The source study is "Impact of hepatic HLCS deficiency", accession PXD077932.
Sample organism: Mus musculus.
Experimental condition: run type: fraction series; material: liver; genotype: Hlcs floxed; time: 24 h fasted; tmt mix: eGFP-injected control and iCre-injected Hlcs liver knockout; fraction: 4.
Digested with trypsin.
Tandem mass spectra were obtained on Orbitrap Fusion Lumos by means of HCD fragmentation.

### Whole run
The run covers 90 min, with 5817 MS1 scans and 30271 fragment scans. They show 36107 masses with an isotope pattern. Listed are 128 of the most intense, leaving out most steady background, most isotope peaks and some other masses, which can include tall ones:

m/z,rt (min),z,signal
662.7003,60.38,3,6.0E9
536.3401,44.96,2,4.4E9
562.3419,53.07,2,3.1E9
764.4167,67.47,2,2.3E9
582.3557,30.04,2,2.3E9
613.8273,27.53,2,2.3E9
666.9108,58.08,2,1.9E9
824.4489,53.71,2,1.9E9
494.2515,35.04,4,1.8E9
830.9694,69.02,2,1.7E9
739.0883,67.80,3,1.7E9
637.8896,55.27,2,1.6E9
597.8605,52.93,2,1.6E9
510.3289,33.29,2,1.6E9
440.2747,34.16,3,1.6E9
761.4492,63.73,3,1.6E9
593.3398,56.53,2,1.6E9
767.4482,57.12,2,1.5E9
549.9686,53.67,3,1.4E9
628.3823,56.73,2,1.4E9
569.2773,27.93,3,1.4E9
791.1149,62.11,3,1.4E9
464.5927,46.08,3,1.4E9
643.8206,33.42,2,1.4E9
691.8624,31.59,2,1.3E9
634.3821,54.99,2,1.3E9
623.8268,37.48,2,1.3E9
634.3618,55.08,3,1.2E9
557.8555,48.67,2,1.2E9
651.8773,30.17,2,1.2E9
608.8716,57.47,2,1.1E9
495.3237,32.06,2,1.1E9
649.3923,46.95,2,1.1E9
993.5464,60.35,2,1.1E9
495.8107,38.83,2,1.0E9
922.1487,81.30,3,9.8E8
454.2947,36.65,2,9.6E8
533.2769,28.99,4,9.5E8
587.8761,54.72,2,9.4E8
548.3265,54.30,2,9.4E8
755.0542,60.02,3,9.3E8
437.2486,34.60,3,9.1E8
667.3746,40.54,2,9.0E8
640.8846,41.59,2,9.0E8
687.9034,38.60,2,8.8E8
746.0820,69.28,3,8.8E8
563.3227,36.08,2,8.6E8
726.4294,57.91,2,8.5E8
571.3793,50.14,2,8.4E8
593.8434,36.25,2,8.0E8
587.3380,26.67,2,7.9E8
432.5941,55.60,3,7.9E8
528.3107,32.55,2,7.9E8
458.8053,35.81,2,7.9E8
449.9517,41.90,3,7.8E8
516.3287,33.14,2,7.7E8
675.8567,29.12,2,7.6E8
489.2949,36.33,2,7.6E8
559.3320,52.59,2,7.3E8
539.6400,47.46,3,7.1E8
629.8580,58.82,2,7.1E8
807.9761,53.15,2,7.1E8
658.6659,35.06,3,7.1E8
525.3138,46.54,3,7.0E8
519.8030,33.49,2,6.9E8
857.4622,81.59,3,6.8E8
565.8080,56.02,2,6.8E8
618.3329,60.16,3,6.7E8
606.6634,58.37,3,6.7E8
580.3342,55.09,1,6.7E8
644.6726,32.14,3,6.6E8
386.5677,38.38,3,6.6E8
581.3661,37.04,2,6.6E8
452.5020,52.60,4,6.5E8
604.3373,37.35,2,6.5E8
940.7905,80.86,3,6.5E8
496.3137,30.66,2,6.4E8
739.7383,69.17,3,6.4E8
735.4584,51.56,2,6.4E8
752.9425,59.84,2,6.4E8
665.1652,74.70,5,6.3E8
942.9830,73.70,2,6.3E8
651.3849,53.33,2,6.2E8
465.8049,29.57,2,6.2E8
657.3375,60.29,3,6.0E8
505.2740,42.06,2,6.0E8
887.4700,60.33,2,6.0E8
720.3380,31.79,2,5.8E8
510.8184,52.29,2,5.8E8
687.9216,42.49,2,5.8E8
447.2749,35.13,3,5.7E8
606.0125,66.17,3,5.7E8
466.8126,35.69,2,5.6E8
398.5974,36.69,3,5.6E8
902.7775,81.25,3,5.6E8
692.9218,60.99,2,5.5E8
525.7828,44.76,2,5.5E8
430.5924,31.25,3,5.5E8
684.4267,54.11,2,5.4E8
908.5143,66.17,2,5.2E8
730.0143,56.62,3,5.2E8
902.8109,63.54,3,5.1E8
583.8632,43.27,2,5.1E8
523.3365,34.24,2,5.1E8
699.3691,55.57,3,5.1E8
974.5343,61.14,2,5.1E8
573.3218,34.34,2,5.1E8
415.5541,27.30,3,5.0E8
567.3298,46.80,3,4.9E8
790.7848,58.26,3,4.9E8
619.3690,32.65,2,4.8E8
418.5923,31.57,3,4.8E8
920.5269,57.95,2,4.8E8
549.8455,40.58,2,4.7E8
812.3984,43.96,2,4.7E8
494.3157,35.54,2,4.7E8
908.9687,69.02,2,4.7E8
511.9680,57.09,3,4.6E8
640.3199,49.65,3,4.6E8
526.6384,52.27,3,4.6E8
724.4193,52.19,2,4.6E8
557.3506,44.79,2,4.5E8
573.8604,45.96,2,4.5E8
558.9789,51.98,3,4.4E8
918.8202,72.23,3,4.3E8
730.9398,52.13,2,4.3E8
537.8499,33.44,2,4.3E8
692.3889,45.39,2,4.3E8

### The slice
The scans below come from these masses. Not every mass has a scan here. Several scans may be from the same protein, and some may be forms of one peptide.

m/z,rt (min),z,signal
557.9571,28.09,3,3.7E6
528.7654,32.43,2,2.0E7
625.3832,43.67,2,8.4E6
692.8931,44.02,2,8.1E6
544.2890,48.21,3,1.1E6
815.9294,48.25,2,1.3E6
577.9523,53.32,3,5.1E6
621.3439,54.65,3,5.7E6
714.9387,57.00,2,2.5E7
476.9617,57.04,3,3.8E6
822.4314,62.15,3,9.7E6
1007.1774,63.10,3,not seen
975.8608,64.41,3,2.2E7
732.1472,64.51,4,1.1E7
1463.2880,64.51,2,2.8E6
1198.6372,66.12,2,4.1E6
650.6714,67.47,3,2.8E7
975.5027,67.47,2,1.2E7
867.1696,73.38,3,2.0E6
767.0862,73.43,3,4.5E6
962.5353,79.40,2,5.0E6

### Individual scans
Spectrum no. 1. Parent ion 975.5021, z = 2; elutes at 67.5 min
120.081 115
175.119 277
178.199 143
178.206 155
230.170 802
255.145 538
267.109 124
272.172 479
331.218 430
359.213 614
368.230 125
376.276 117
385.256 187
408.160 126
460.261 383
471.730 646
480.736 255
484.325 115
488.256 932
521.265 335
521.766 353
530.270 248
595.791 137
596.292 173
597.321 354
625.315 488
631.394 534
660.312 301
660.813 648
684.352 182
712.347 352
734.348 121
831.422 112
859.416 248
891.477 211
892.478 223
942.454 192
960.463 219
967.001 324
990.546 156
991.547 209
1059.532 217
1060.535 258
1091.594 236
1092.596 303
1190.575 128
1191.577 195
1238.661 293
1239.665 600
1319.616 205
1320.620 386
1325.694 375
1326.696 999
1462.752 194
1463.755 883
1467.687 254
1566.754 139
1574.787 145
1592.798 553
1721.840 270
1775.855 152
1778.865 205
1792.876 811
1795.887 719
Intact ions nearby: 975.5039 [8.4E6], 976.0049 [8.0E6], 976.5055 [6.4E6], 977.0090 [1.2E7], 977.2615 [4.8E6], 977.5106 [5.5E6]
Identified fragments: y1 = 175.119, y2 = 272.172, y3 = 385.256, y4 = 484.325, y5 = 631.394, y7 = 891.477, y8 = 990.546, y9 = 1091.594, y10 = 1238.661, y11 = 1325.694, y12 = 1462.752, b1 = 359.213, b2 = 488.256, b3 = 625.315, b4 = 712.347, b5 = 859.416, b6 = 960.463, b7 = 1059.532, b7++ = 530.270, b8 = 1190.575, b8++ = 595.791, b9 = 1319.616, b9++ = 660.312, y2-NH3 = 255.145, y3-NH3 = 368.230, b6-H2O = 942.454, b7-H2O++ = 521.265, a1 = 331.218, a2 = 460.261, a3 = 597.321, a4 = 684.352, a5 = 831.422, internal EH = 267.109, internal MEF = 408.160, Imm-F = 120.081, whole tag = 230.170, b7-H2O++ isotope = 521.766, b8++ isotope = 596.292, y7 isotope = 892.478, b7 isotope = 1060.535, y9 isotope = 1092.596
Proposed peptide: (tmt)-EEHSFTVMEFVLPR (confident, 99%)
Source protein: Murinoglobulin-1 (Mug1, P28665) (or a close relative)

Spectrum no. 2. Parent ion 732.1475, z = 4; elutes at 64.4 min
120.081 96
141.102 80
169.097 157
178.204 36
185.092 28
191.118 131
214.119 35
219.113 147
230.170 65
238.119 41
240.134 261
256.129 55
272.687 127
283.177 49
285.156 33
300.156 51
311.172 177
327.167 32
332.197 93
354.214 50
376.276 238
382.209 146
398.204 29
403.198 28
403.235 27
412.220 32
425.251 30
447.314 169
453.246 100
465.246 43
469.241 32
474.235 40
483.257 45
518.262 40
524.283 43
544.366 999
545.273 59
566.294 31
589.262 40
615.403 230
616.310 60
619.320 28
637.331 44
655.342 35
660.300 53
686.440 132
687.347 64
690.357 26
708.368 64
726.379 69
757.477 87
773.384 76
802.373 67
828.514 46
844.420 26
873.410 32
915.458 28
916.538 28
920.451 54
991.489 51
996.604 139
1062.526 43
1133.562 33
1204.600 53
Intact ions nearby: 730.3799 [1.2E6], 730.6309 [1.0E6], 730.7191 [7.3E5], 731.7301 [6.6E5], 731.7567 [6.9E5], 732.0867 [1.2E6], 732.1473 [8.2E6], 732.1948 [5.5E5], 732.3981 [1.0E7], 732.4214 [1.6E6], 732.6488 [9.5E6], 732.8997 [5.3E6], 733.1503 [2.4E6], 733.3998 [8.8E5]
Identified fragments: y1 = 376.276, y2 = 447.314, y3 = 544.366, y3++ = 272.687, y4 = 615.403, y5 = 686.440, y6 = 757.477, y7 = 828.514, y9 = 996.604, b2 = 219.113, b3 = 332.197, b4 = 403.235, b5 = 518.262, b8 = 773.384, b9 = 920.451, b10 = 991.489, b11 = 1062.526, b12 = 1133.562, b13 = 1204.600, a2 = 191.118, internal AP-CO = 141.102, internal AP = 169.097, internal PS = 185.092, internal AAA = 214.119, internal PSA-H2O = 238.119, internal AAP = 240.134, internal PSA = 256.129, internal AAAA = 285.156, internal LAD = 300.156, internal AAAP = 311.172, internal PAAAA = 382.209, internal PSAF = 403.198, internal PAAAAA = 453.246, internal PSAFA = 474.235, internal PAAAAT = 483.257, internal PSAFAA = 545.273, Imm-F = 120.081, whole tag = 230.170
Proposed peptide: AFLADPSAFAAAAPAAAATTAAPAAAAAPAK(tmt) (confident, 99%)
Source protein: Large ribosomal subunit protein uL10 (Rplp0, P14869)

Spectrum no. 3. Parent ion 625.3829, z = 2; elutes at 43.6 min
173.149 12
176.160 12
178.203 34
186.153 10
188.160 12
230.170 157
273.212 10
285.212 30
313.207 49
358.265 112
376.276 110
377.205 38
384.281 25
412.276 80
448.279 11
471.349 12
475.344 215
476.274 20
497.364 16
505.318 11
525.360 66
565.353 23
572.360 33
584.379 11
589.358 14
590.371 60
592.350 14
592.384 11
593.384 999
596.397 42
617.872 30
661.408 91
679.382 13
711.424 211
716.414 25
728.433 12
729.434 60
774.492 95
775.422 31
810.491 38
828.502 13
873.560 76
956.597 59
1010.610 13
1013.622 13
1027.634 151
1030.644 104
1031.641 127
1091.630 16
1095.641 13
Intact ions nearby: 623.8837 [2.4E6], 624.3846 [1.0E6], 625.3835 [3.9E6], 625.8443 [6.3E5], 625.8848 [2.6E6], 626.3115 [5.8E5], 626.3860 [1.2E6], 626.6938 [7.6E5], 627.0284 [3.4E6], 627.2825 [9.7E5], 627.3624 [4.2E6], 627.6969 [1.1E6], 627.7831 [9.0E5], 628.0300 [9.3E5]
Identified fragments: y1 = 376.276, y2 = 475.344, y3 = 590.371, y4 = 661.408, y5 = 774.492, y6 = 873.560, b1 = 377.205, b2 = 476.274, b3 = 589.358, b5 = 775.422, y1-H2O = 358.265, y3-H2O = 572.360, b2-CH4SO = 412.276, b3-CH4SO = 525.360, b4-CH4SO = 596.397, b5-CH4SO = 711.424, b6-CH4SO = 810.491, a2 = 448.279, prec-CH4SO++ = 593.384, whole tag = 230.170
Proposed peptide: (tmt)-M(ox)VIADVK(tmt) (confident, 99%)
Source protein: Murinoglobulin-1 (Mug1, P28665) (or a close relative)

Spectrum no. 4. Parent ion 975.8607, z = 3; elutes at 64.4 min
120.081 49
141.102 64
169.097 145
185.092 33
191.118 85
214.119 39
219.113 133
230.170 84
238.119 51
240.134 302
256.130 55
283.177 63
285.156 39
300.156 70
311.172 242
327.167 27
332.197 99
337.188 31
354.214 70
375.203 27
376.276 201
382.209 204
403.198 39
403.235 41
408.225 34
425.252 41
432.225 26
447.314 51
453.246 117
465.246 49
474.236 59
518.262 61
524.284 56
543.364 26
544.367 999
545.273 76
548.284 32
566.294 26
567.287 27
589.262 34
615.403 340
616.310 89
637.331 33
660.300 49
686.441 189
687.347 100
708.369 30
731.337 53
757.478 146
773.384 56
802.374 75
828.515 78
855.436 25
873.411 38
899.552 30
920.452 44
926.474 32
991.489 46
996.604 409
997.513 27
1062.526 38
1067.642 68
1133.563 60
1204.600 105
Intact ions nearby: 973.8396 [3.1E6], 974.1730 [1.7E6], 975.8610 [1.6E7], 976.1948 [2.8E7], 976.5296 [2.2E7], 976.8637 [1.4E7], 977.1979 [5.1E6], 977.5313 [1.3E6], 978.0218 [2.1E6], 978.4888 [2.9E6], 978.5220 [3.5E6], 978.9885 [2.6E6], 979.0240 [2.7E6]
The same neutral mass as scan 2, in a different charge state and at about the same time. Recurring here: that scan's y1, y2, y3, y4, y5, y6, y7 and y9.
Identified fragments: y1 = 376.276, y2 = 447.314, y3 = 544.367, y4 = 615.403, y5 = 686.441, y6 = 757.478, y7 = 828.515, y8 = 899.552, y9 = 996.604, y10 = 1067.642, b2 = 219.113, b3 = 332.197, b4 = 403.235, b5 = 518.262, b8 = 773.384, b9 = 920.452, b10 = 991.489, b11 = 1062.526, b12 = 1133.563, b13 = 1204.600, a2 = 191.118, internal AP-CO = 141.102, internal AP = 169.097, internal PS = 185.092, internal AAA = 214.119, internal PSA-H2O = 238.119, internal AAP = 240.134, internal PSA = 256.130, internal AAAA = 285.156, internal LAD = 300.156, internal AAAP = 311.172, internal PAAAA = 382.209, internal PSAF = 403.198, internal PAAAAA = 453.246, internal PSAFA = 474.236, internal PSAFAA = 545.273, Imm-F = 120.081, whole tag = 230.170
Proposed peptide: AFLADPSAFAAAAPAAAATTAAPAAAAAPAK(tmt) (confident, 99%)
Source protein: Large ribosomal subunit protein uL10 (Rplp0, P14869)

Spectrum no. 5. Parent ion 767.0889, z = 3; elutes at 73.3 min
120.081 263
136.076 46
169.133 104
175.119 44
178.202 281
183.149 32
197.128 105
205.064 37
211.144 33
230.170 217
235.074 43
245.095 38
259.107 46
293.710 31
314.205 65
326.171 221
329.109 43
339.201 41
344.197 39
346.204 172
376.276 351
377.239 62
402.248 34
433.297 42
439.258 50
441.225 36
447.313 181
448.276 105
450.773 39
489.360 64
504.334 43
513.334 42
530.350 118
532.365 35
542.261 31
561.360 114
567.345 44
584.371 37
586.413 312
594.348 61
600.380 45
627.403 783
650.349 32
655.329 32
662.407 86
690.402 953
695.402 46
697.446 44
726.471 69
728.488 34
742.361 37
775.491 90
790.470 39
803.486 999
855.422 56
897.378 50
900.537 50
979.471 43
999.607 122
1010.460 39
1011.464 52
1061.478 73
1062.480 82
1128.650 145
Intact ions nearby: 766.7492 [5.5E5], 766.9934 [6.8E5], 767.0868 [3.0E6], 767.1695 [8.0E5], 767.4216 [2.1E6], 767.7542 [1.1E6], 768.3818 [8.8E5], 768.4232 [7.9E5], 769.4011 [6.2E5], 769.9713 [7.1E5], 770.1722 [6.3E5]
Identified fragments: y1 = 376.276, y2 = 447.313, y3 = 594.348, y4++ = 346.204, y5 = 790.470, b1 = 377.239, b2 = 448.276, b3 = 561.360, b4 = 690.402, b5 = 803.486, b6 = 900.537, b7 = 999.607, b8 = 1128.650, y3-CH4SO = 530.350, y4-CH4SO = 627.403, y4-CH4SO++ = 314.205, y5-CH4SO = 726.471, a4 = 662.407, a5 = 775.491, internal PV-CO = 169.133, internal IP-CO = 183.149, internal PV = 197.128, internal IP = 211.144, internal SM(ox) = 235.074, internal PM(ox) = 245.095, internal PVE = 326.171, internal EIPV = 439.258, Imm-F = 120.081, whole tag = 230.170
Proposed peptide: (tmt)-FALEIPVEFSM(ox)VPM(ox)AK(tmt) (confident, 99%)
Source protein: Murinoglobulin-1 (Mug1, P28665)

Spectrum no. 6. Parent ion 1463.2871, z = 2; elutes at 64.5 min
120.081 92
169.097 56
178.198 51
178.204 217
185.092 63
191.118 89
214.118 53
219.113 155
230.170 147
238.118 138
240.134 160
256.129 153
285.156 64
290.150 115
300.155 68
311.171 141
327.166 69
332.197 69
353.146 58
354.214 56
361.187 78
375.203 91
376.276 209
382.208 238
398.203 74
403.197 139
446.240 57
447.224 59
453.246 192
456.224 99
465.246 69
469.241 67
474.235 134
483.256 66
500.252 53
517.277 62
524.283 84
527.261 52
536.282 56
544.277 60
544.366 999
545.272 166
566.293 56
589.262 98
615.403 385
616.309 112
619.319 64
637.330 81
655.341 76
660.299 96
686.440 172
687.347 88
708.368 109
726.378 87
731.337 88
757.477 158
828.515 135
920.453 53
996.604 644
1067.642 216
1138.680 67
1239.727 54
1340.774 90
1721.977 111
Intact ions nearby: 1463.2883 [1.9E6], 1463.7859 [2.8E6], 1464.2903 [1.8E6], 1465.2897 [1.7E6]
The same neutral mass as scan 4, in a different charge state and at about the same time. Shared peaks include scan 4's y1, y3, y4, y5, y6, y7, y9 and y10.
Identified fragments: y1 = 376.276, y3 = 544.366, y4 = 615.403, y5 = 686.440, y6 = 757.477, y7 = 828.515, y9 = 996.604, y10 = 1067.642, y11 = 1138.680, y12 = 1239.727, y13 = 1340.774, y18 = 1721.977, b2 = 219.113, b3 = 332.197, b9 = 920.453, b5-H2O = 500.252, a2 = 191.118, internal AP = 169.097, internal PS = 185.092, internal AAA = 214.118, internal PSA-H2O = 238.118, internal AAP = 240.134, internal PSA = 256.129, internal AAAA = 285.156, internal AFA = 290.150, internal LAD = 300.155, internal AAAP = 311.171, internal AFAA = 361.187, internal PAAAA = 382.208, internal PSAF = 403.197, internal FLAD = 447.224, internal PAAAAA = 453.246, internal PSAFA = 474.235, internal PAAAAT = 483.256, internal PSAFAA = 545.272, Imm-F = 120.081, whole tag = 230.170
Proposed peptide: AFLADPSAFAAAAPAAAATTAAPAAAAAPAK(tmt) (confident, 98%)
Source protein: Large ribosomal subunit protein uL10 (Rplp0, P14869)

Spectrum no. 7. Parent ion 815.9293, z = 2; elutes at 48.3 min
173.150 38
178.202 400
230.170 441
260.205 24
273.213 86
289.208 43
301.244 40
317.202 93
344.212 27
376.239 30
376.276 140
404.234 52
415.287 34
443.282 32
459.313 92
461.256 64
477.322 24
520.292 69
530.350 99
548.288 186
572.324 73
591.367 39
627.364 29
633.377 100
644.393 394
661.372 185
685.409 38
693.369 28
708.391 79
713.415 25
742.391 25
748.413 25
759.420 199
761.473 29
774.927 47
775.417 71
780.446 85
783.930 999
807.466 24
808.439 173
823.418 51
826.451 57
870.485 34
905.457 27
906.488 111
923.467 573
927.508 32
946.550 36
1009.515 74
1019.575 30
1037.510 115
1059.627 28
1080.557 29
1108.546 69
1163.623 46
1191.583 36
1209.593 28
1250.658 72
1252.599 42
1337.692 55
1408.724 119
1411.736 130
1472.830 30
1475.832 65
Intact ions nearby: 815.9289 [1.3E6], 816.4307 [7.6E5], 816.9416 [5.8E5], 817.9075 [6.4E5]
Identified fragments: y1 = 376.276, y4 = 708.391, y5 = 823.418, b1 = 317.202, b2 = 404.234, b3 = 461.256, b4 = 548.288, b5 = 661.372, b6 = 808.439, b7 = 923.467, b8 = 1037.510, b9 = 1108.546, y2-CH4SO = 459.313, y3-CH4SO = 530.350, y4-CH4SO = 644.393, y5-CH4SO = 759.420, y6-CH4SO = 906.488, y7-CH4SO = 1019.575, y9-CH4SO = 1163.623, y10-CH4SO = 1250.658, b7-H2O = 905.457, b10-CH4SO = 1191.583, a1 = 289.208, a2 = 376.239, a4 = 520.292, a5 = 633.377, a6 = 780.446, a8 = 1009.515, a9 = 1080.557, prec-CH4SO++ = 783.930, whole tag = 230.170
Proposed peptide: (tmt)-SSGSLFN(deam)NAM(ox)K(tmt) (confident, 99%)
Source protein: Murinoglobulin-1 (Mug1, P28665)

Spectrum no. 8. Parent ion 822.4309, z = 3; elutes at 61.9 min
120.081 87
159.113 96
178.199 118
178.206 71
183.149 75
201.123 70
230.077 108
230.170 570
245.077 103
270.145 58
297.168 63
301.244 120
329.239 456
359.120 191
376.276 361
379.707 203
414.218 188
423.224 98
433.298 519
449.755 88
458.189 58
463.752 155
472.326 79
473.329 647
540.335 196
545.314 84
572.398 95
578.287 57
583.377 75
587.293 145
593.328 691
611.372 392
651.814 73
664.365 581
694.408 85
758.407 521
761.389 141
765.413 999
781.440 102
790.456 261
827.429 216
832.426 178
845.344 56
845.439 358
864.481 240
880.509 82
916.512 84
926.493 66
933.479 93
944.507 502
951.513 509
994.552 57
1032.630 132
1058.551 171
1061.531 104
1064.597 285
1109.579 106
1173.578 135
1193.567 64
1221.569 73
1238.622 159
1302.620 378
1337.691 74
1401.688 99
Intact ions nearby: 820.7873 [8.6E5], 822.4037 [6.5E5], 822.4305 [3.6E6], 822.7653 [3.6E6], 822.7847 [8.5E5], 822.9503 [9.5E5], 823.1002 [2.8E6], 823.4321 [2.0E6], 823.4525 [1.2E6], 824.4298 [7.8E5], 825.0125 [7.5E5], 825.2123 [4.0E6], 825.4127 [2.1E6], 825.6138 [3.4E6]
Identified fragments: y1 = 376.276, y2 = 433.298, y3 = 593.328, y3++ = 297.168, y4 = 664.365, y5 = 765.413, y6 = 864.481, y7 = 951.513, y8 = 1064.597, y12++ = 761.389, b1 = 329.239, b3 = 540.335, b4 = 611.372, b5 = 758.407, b6 = 845.439, b7 = 944.507, b8 = 1058.551, b9 = 1173.578, b10 = 1302.620, b11 = 1401.688, b5-CH4SO = 694.408, b6-CH4SO = 781.440, b6-H2O = 827.429, b7-CH4SO = 880.509, b7-H2O = 926.493, b8-CH4SO = 994.552, b9-CH4SO = 1109.579, b10-CH4SO = 1238.622, b11-CH4SO = 1337.691, a1 = 301.244, a4 = 583.377, a7 = 916.512, internal LS = 201.123, internal ND = 230.077, internal DE = 245.077, internal NDE = 359.120, internal VNDE = 458.189, whole tag = 230.170
Proposed peptide: (tmt)-VPNAM(ox)SVNDEVLSVTAC(cam)GK(tmt) (confident, 99%)
Source protein: Murinoglobulin-1 (Mug1, P28665)

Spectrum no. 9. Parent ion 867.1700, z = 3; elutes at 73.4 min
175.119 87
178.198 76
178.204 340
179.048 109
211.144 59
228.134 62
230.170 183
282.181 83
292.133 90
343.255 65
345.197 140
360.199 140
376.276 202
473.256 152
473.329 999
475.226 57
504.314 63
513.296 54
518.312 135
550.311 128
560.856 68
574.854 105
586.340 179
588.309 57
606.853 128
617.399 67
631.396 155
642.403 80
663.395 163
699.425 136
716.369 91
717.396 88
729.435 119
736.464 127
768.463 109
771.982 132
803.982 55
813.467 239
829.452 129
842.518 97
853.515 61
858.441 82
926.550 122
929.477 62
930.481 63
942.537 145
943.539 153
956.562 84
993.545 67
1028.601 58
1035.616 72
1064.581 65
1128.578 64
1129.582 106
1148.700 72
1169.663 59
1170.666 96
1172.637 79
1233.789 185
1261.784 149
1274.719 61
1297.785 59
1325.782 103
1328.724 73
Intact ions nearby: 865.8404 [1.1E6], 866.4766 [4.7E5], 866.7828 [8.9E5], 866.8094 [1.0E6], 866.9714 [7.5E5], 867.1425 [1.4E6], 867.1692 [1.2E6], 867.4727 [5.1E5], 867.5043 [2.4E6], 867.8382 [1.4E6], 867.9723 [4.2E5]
Identified fragments: y1 = 376.276, y2 = 473.329, y4 = 717.396, y6 = 993.545, y7 = 1064.581, y9 = 1274.719, b7++ = 550.311, b8++ = 606.853, b9 = 1325.782, b9++ = 663.395, b11++ = 768.463, b12++ = 803.982, b7-CH4SO = 1035.616, b8-CH4SO = 1148.700, b9-CH4SO = 1261.784, a9 = 1297.785, internal PLA = 282.181, whole tag = 230.170
Proposed peptide: (tmt)-M(ox)LRPLNELLPLAYIEDPK(tmt) (probable, 90%)
Source protein: Murinoglobulin-1 (Mug1, P28665)

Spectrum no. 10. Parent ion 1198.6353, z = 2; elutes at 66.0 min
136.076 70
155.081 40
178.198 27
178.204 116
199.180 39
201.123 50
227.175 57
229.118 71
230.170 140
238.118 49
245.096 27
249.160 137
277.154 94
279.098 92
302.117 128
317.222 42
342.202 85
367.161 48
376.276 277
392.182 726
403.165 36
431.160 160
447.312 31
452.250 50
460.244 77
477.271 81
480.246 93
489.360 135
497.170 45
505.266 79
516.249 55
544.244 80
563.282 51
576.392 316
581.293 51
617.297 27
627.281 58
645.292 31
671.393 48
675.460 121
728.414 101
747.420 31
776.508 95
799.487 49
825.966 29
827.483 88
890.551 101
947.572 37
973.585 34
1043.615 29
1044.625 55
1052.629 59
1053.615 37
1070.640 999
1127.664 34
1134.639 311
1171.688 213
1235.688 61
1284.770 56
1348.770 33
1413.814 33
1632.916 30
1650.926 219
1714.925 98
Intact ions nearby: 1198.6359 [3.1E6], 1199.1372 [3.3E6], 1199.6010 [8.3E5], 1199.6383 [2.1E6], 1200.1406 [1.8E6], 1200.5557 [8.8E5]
Identified fragments: none
Proposed peptide: unknown

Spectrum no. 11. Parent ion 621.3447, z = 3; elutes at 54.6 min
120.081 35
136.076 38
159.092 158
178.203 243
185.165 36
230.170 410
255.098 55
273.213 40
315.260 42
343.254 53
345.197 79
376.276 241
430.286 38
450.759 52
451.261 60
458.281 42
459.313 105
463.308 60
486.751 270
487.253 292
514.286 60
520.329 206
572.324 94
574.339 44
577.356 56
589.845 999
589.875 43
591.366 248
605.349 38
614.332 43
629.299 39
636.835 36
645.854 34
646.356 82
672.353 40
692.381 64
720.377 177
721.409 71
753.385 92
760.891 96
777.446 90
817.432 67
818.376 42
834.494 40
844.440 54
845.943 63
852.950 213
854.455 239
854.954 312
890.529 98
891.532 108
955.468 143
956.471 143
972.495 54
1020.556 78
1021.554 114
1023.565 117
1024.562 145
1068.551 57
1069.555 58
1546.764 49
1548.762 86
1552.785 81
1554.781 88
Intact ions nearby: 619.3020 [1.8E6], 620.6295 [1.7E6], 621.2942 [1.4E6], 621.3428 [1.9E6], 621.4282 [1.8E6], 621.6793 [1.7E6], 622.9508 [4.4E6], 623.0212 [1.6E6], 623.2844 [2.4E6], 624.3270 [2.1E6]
Identified fragments: y1 = 376.276, y2 = 463.308, y3 = 520.329, y4 = 591.366, y5 = 777.446, y6 = 890.529, y9++ = 645.854, b1 = 343.254, b4 = 572.324, b7 = 972.495, b7++ = 486.751, y4-NH3 = 574.339, b7-NH3 = 955.468, b8-NH3 = 1068.551, a1 = 315.260, Imm-W = 159.092, whole tag = 230.170, b7++ isotope = 487.253, y6 isotope = 891.532, b7-NH3 isotope = 956.471, b8-NH3 isotope = 1069.555
Proposed peptide: (tmt)-LGGDREDLWAGSK(tmt) (confident, 99%)
Source protein: Melanoma inhibitory activity protein 2 (Mia2, Q91ZV0)

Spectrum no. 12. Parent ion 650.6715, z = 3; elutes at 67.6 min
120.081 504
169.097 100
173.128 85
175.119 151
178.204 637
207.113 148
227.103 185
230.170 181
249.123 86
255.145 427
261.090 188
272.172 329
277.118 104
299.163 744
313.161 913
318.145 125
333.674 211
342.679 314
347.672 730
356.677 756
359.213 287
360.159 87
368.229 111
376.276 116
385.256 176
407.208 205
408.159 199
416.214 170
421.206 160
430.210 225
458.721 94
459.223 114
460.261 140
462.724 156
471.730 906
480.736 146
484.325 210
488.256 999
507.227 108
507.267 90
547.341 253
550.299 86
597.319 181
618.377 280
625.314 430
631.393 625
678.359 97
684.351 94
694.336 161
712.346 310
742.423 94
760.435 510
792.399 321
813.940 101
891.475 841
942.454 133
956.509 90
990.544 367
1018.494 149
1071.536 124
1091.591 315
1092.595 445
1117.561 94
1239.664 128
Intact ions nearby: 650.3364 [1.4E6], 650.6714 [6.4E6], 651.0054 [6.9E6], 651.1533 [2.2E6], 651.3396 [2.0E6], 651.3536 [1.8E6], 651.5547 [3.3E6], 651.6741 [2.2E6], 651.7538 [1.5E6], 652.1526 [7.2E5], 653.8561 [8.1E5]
Same neutral mass as scan 1, at another charge and at about the same time. Shared peaks include that scan's y1, y2, y3, y4, y5, y7, y8 and y9.
Identified fragments: y1 = 175.119, y2 = 272.172, y3 = 385.256, y4 = 484.325, y5 = 631.393, y6 = 760.435, y7 = 891.475, y8 = 990.544, y9 = 1091.591, b1 = 359.213, b2 = 488.256, b3 = 625.314, b3++ = 313.161, b4 = 712.346, b4++ = 356.677, b5++ = 430.210, b6++ = 480.736, y2-NH3 = 255.145, y3-NH3 = 368.229, y6-H2O = 742.423, b4-H2O = 694.336, b4-H2O++ = 347.672, b5-H2O++ = 421.206, b6-H2O = 942.454, b6-H2O++ = 471.730, a2 = 460.261, a3 = 597.319, a4 = 684.351, internal FT = 249.123, internal ME = 261.090, internal EF = 277.118, internal VME = 360.159, internal MEF = 408.159, internal VMEF = 507.227, Imm-F = 120.081, whole tag = 230.170
Proposed peptide: (tmt)-EEHSFTVMEFVLPR (confident, 99%)
Source protein: Murinoglobulin-1 (Mug1, P28665) (or a close relative)

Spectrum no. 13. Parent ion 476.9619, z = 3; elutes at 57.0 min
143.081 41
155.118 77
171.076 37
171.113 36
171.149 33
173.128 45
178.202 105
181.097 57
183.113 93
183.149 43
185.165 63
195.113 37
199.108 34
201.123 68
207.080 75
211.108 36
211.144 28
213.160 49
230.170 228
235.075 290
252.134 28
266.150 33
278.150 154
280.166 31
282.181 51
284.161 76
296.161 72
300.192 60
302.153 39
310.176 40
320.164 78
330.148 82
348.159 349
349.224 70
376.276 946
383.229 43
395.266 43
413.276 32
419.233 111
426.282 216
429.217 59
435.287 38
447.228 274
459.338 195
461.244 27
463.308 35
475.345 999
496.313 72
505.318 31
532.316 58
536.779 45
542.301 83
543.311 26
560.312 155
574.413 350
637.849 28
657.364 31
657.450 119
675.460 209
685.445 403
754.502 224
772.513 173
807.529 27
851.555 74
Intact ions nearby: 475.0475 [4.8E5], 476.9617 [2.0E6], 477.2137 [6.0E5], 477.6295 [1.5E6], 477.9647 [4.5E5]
Identified fragments: y1 = 376.276, y2 = 475.345, y3 = 574.413, y4 = 675.460, y5 = 772.513, y6++ = 435.287, b2 = 235.075, b3 = 348.159, b4 = 447.228, b5 = 560.312, b6 = 657.364, y4-H2O = 657.450, y5-H2O = 754.502, y6-H2O = 851.555, y6-H2O++ = 426.282, b2-CH4SO = 171.076, b3-CH4SO = 284.161, b3-H2O = 330.148, b4-CH4SO = 383.229, b4-H2O = 429.217, b5-CH4SO = 496.313, b5-H2O = 542.301, a2 = 207.080, a3 = 320.164, a4 = 419.233, a5 = 532.316, internal PT-CO = 171.113, internal SL-CO = 173.128, internal PT-H2O = 181.097, internal SL-H2O = 183.113, internal LP-CO = 183.149, internal LV-CO = 185.165, internal PP = 195.113, internal PT = 199.108, internal SL = 201.123, internal LP = 211.144, internal LV = 213.160, internal PPT-H2O = 278.150, internal SLV-H2O = 282.181, internal PPT = 296.161, internal SLV = 300.192, internal SLVL = 413.276, whole tag = 230.170
Proposed peptide: M(ox)SLVLPPTVVK(tmt) (confident, 99%)
Source protein: Murinoglobulin-1 (Mug1, P28665) (or a close relative)

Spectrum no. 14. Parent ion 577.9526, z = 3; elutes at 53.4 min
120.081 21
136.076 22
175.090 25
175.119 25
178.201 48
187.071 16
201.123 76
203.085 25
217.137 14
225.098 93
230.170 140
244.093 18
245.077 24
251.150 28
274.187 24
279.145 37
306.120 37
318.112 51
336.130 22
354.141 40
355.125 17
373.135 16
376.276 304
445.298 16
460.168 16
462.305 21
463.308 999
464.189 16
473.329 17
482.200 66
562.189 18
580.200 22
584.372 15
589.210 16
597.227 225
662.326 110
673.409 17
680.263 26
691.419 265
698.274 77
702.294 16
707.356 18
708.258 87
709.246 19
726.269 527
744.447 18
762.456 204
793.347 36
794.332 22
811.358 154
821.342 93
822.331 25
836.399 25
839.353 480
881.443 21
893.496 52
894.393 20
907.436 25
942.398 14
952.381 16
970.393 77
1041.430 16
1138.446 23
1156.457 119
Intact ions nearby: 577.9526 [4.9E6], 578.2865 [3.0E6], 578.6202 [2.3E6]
Identified fragments: y1 = 376.276, y2 = 463.308, y4 = 691.419, y5 = 762.456, y6 = 893.496, b2 = 225.098, b3 = 354.141, b4 = 482.200, b5 = 597.227, b6 = 726.269, b7 = 839.353, b8 = 970.393, b9 = 1041.430, b10 = 1156.457, y2-H2O = 445.298, y4-H2O = 673.409, y5-H2O = 744.447, b3-H2O = 336.130, b4-H2O = 464.189, b5-NH3 = 580.200, b6-H2O = 708.258, b6-NH3 = 709.246, b6-NH3++ = 355.125, b7-H2O = 821.342, b7-NH3 = 822.331, b8-H2O = 952.381, b10-H2O = 1138.446, a6 = 698.274, a7 = 811.358, a8 = 942.398, internal MA-CO = 175.090, internal AD = 187.071, internal IS = 201.123, internal MA = 203.085, internal QD = 244.093, internal DE = 245.077, internal MAD = 318.112, internal EQD = 373.135, internal SEQD = 460.168, whole tag = 230.170
Proposed peptide: HSEQDELMADISK(tmt) (confident, 99%)
Source protein: Melanoma inhibitory activity protein 2 (Mia2, Q91ZV0)

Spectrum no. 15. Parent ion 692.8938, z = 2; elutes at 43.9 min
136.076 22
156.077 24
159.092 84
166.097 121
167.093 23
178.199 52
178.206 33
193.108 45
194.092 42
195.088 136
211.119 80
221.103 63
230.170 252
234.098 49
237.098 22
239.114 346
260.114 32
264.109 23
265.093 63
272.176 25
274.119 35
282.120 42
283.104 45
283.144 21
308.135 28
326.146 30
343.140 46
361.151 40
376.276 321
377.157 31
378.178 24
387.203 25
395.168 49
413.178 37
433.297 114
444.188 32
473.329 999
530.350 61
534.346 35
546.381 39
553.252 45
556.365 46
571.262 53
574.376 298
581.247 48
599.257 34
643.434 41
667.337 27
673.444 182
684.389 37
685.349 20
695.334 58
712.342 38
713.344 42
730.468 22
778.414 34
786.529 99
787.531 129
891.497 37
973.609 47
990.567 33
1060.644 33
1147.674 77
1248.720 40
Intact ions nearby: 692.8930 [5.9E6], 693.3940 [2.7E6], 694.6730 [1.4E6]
Identified fragments: y1 = 376.276, y2 = 473.329, y3 = 574.376, y4 = 673.444, y5 = 786.529, b2 = 239.114, b3 = 326.146, b4 = 413.178, b5 = 599.257, b6 = 712.342, y3-H2O = 556.365, b2-H2O = 221.103, b3-H2O = 308.135, b4-H2O = 395.168, b5-H2O = 581.247, a2 = 211.119, a5 = 571.262, internal SW = 274.119, internal SSW-H2O = 343.140, internal SSW = 361.151, internal SWL = 387.203, Imm-W = 159.092, whole tag = 230.170
Proposed peptide: HTSSWLVTPK(tmt) (confident, 99%)
Source protein: Murinoglobulin-1 (Mug1, P28665) (or a close relative)

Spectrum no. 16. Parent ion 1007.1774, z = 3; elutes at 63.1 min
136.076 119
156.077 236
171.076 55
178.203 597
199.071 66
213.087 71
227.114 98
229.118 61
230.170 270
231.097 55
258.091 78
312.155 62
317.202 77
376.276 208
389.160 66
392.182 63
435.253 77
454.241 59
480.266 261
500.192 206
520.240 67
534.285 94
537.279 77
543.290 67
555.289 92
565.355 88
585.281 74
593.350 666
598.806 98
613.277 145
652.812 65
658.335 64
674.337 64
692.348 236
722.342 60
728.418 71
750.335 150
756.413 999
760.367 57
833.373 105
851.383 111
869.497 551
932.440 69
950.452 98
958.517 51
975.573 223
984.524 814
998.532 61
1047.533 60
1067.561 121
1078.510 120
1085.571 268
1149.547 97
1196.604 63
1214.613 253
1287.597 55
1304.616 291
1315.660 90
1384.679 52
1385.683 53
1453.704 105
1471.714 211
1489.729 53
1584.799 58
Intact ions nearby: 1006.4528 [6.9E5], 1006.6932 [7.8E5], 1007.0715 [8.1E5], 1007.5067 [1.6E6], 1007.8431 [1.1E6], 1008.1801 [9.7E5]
Identified fragments: y1 = 156.077, y2 = 227.114, y4 = 454.241, y5 = 555.289, y6 = 692.348, y9 = 1047.533, y11 = 1304.616, y11++ = 652.812, b1 = 317.202, b2 = 480.266, b3 = 593.350, b4 = 756.413, b5 = 869.497, b6 = 984.524, b7 = 1085.571, b8 = 1214.613, b9 = 1315.660, b11 = 1489.729, y5-H2O = 537.279, y6-H2O = 674.337, y11-NH3 = 1287.597, b7-H2O = 1067.561, b8-H2O = 1196.604, b10-H2O = 1384.679, b11-H2O = 1471.714, b12-H2O = 1584.799, a3 = 565.355, a4 = 728.418, internal TE-H2O = 213.087, internal LD = 229.118, internal TE = 231.097, internal PC(cam) = 258.091, internal YLD = 392.182, internal PC(cam)NQ = 500.192, internal PC(cam)NQI = 613.277, internal PC(cam)NQIH = 750.335, Imm-Y = 136.076, whole tag = 230.170, b10-H2O isotope = 1385.683
Proposed peptide: (tmt)-SYIYLDTETSSILPC(cam)NQIHTVQAH (confident, 99%)
Source protein: Murinoglobulin-1 (Mug1, P28665)

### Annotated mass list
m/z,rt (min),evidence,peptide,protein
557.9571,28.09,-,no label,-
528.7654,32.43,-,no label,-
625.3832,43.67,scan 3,(tmt)-M(ox)VIADVK(tmt),Mug1 (or a close relative)
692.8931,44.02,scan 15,HTSSWLVTPK(tmt),Mug1 (or a close relative)
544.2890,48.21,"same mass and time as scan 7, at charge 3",(tmt)-SSGSLFN(deam)NAM(ox)K(tmt),Mug1
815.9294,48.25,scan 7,(tmt)-SSGSLFN(deam)NAM(ox)K(tmt),Mug1
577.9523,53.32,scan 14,HSEQDELMADISK(tmt),Mia2
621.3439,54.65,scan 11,(tmt)-LGGDREDLWAGSK(tmt),Mia2
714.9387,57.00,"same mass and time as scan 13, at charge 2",M(ox)SLVLPPTVVK(tmt),Mug1 (or a close relative)
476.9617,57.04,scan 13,M(ox)SLVLPPTVVK(tmt),Mug1 (or a close relative)
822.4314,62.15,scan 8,(tmt)-VPNAM(ox)SVNDEVLSVTAC(cam)GK(tmt),Mug1
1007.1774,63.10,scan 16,(tmt)-SYIYLDTETSSILPC(cam)NQIHTVQAH,Mug1
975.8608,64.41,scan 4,AFLADPSAFAAAAPAAAATTAAPAAAAAPAK(tmt),Rplp0
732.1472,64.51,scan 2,AFLADPSAFAAAAPAAAATTAAPAAAAAPAK(tmt),Rplp0
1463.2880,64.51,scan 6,AFLADPSAFAAAAPAAAATTAAPAAAAAPAK(tmt),Rplp0
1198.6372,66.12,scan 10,no label,-
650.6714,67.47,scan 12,(tmt)-EEHSFTVMEFVLPR,Mug1 (or a close relative)
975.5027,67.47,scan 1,(tmt)-EEHSFTVMEFVLPR,Mug1 (or a close relative)
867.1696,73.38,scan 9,(tmt)-M(ox)LRPLNELLPLAYIEDPK(tmt),Mug1
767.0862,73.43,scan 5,(tmt)-FALEIPVEFSM(ox)VPM(ox)AK(tmt),Mug1
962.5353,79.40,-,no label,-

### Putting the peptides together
- Scans 1, 3, 5, 7, 8, 9, 12, 13, 15 and 16: 9 peptides of Murinoglobulin-1 (Mug1, P28665). These scans cover residues 154-171, 215-228, 235-253, 447-470, 516-531, 856-865, 933-943, 1084-1094 and 1380-1386 of its 1476 residues. 4 of the peptides could also come from a close relative.
- Scans 11 and 14: 2 peptides of Melanoma inhibitory activity protein 2 (Mia2, Q91ZV0). These scans cover residues 72-84 and 756-768 of its 1396 residues.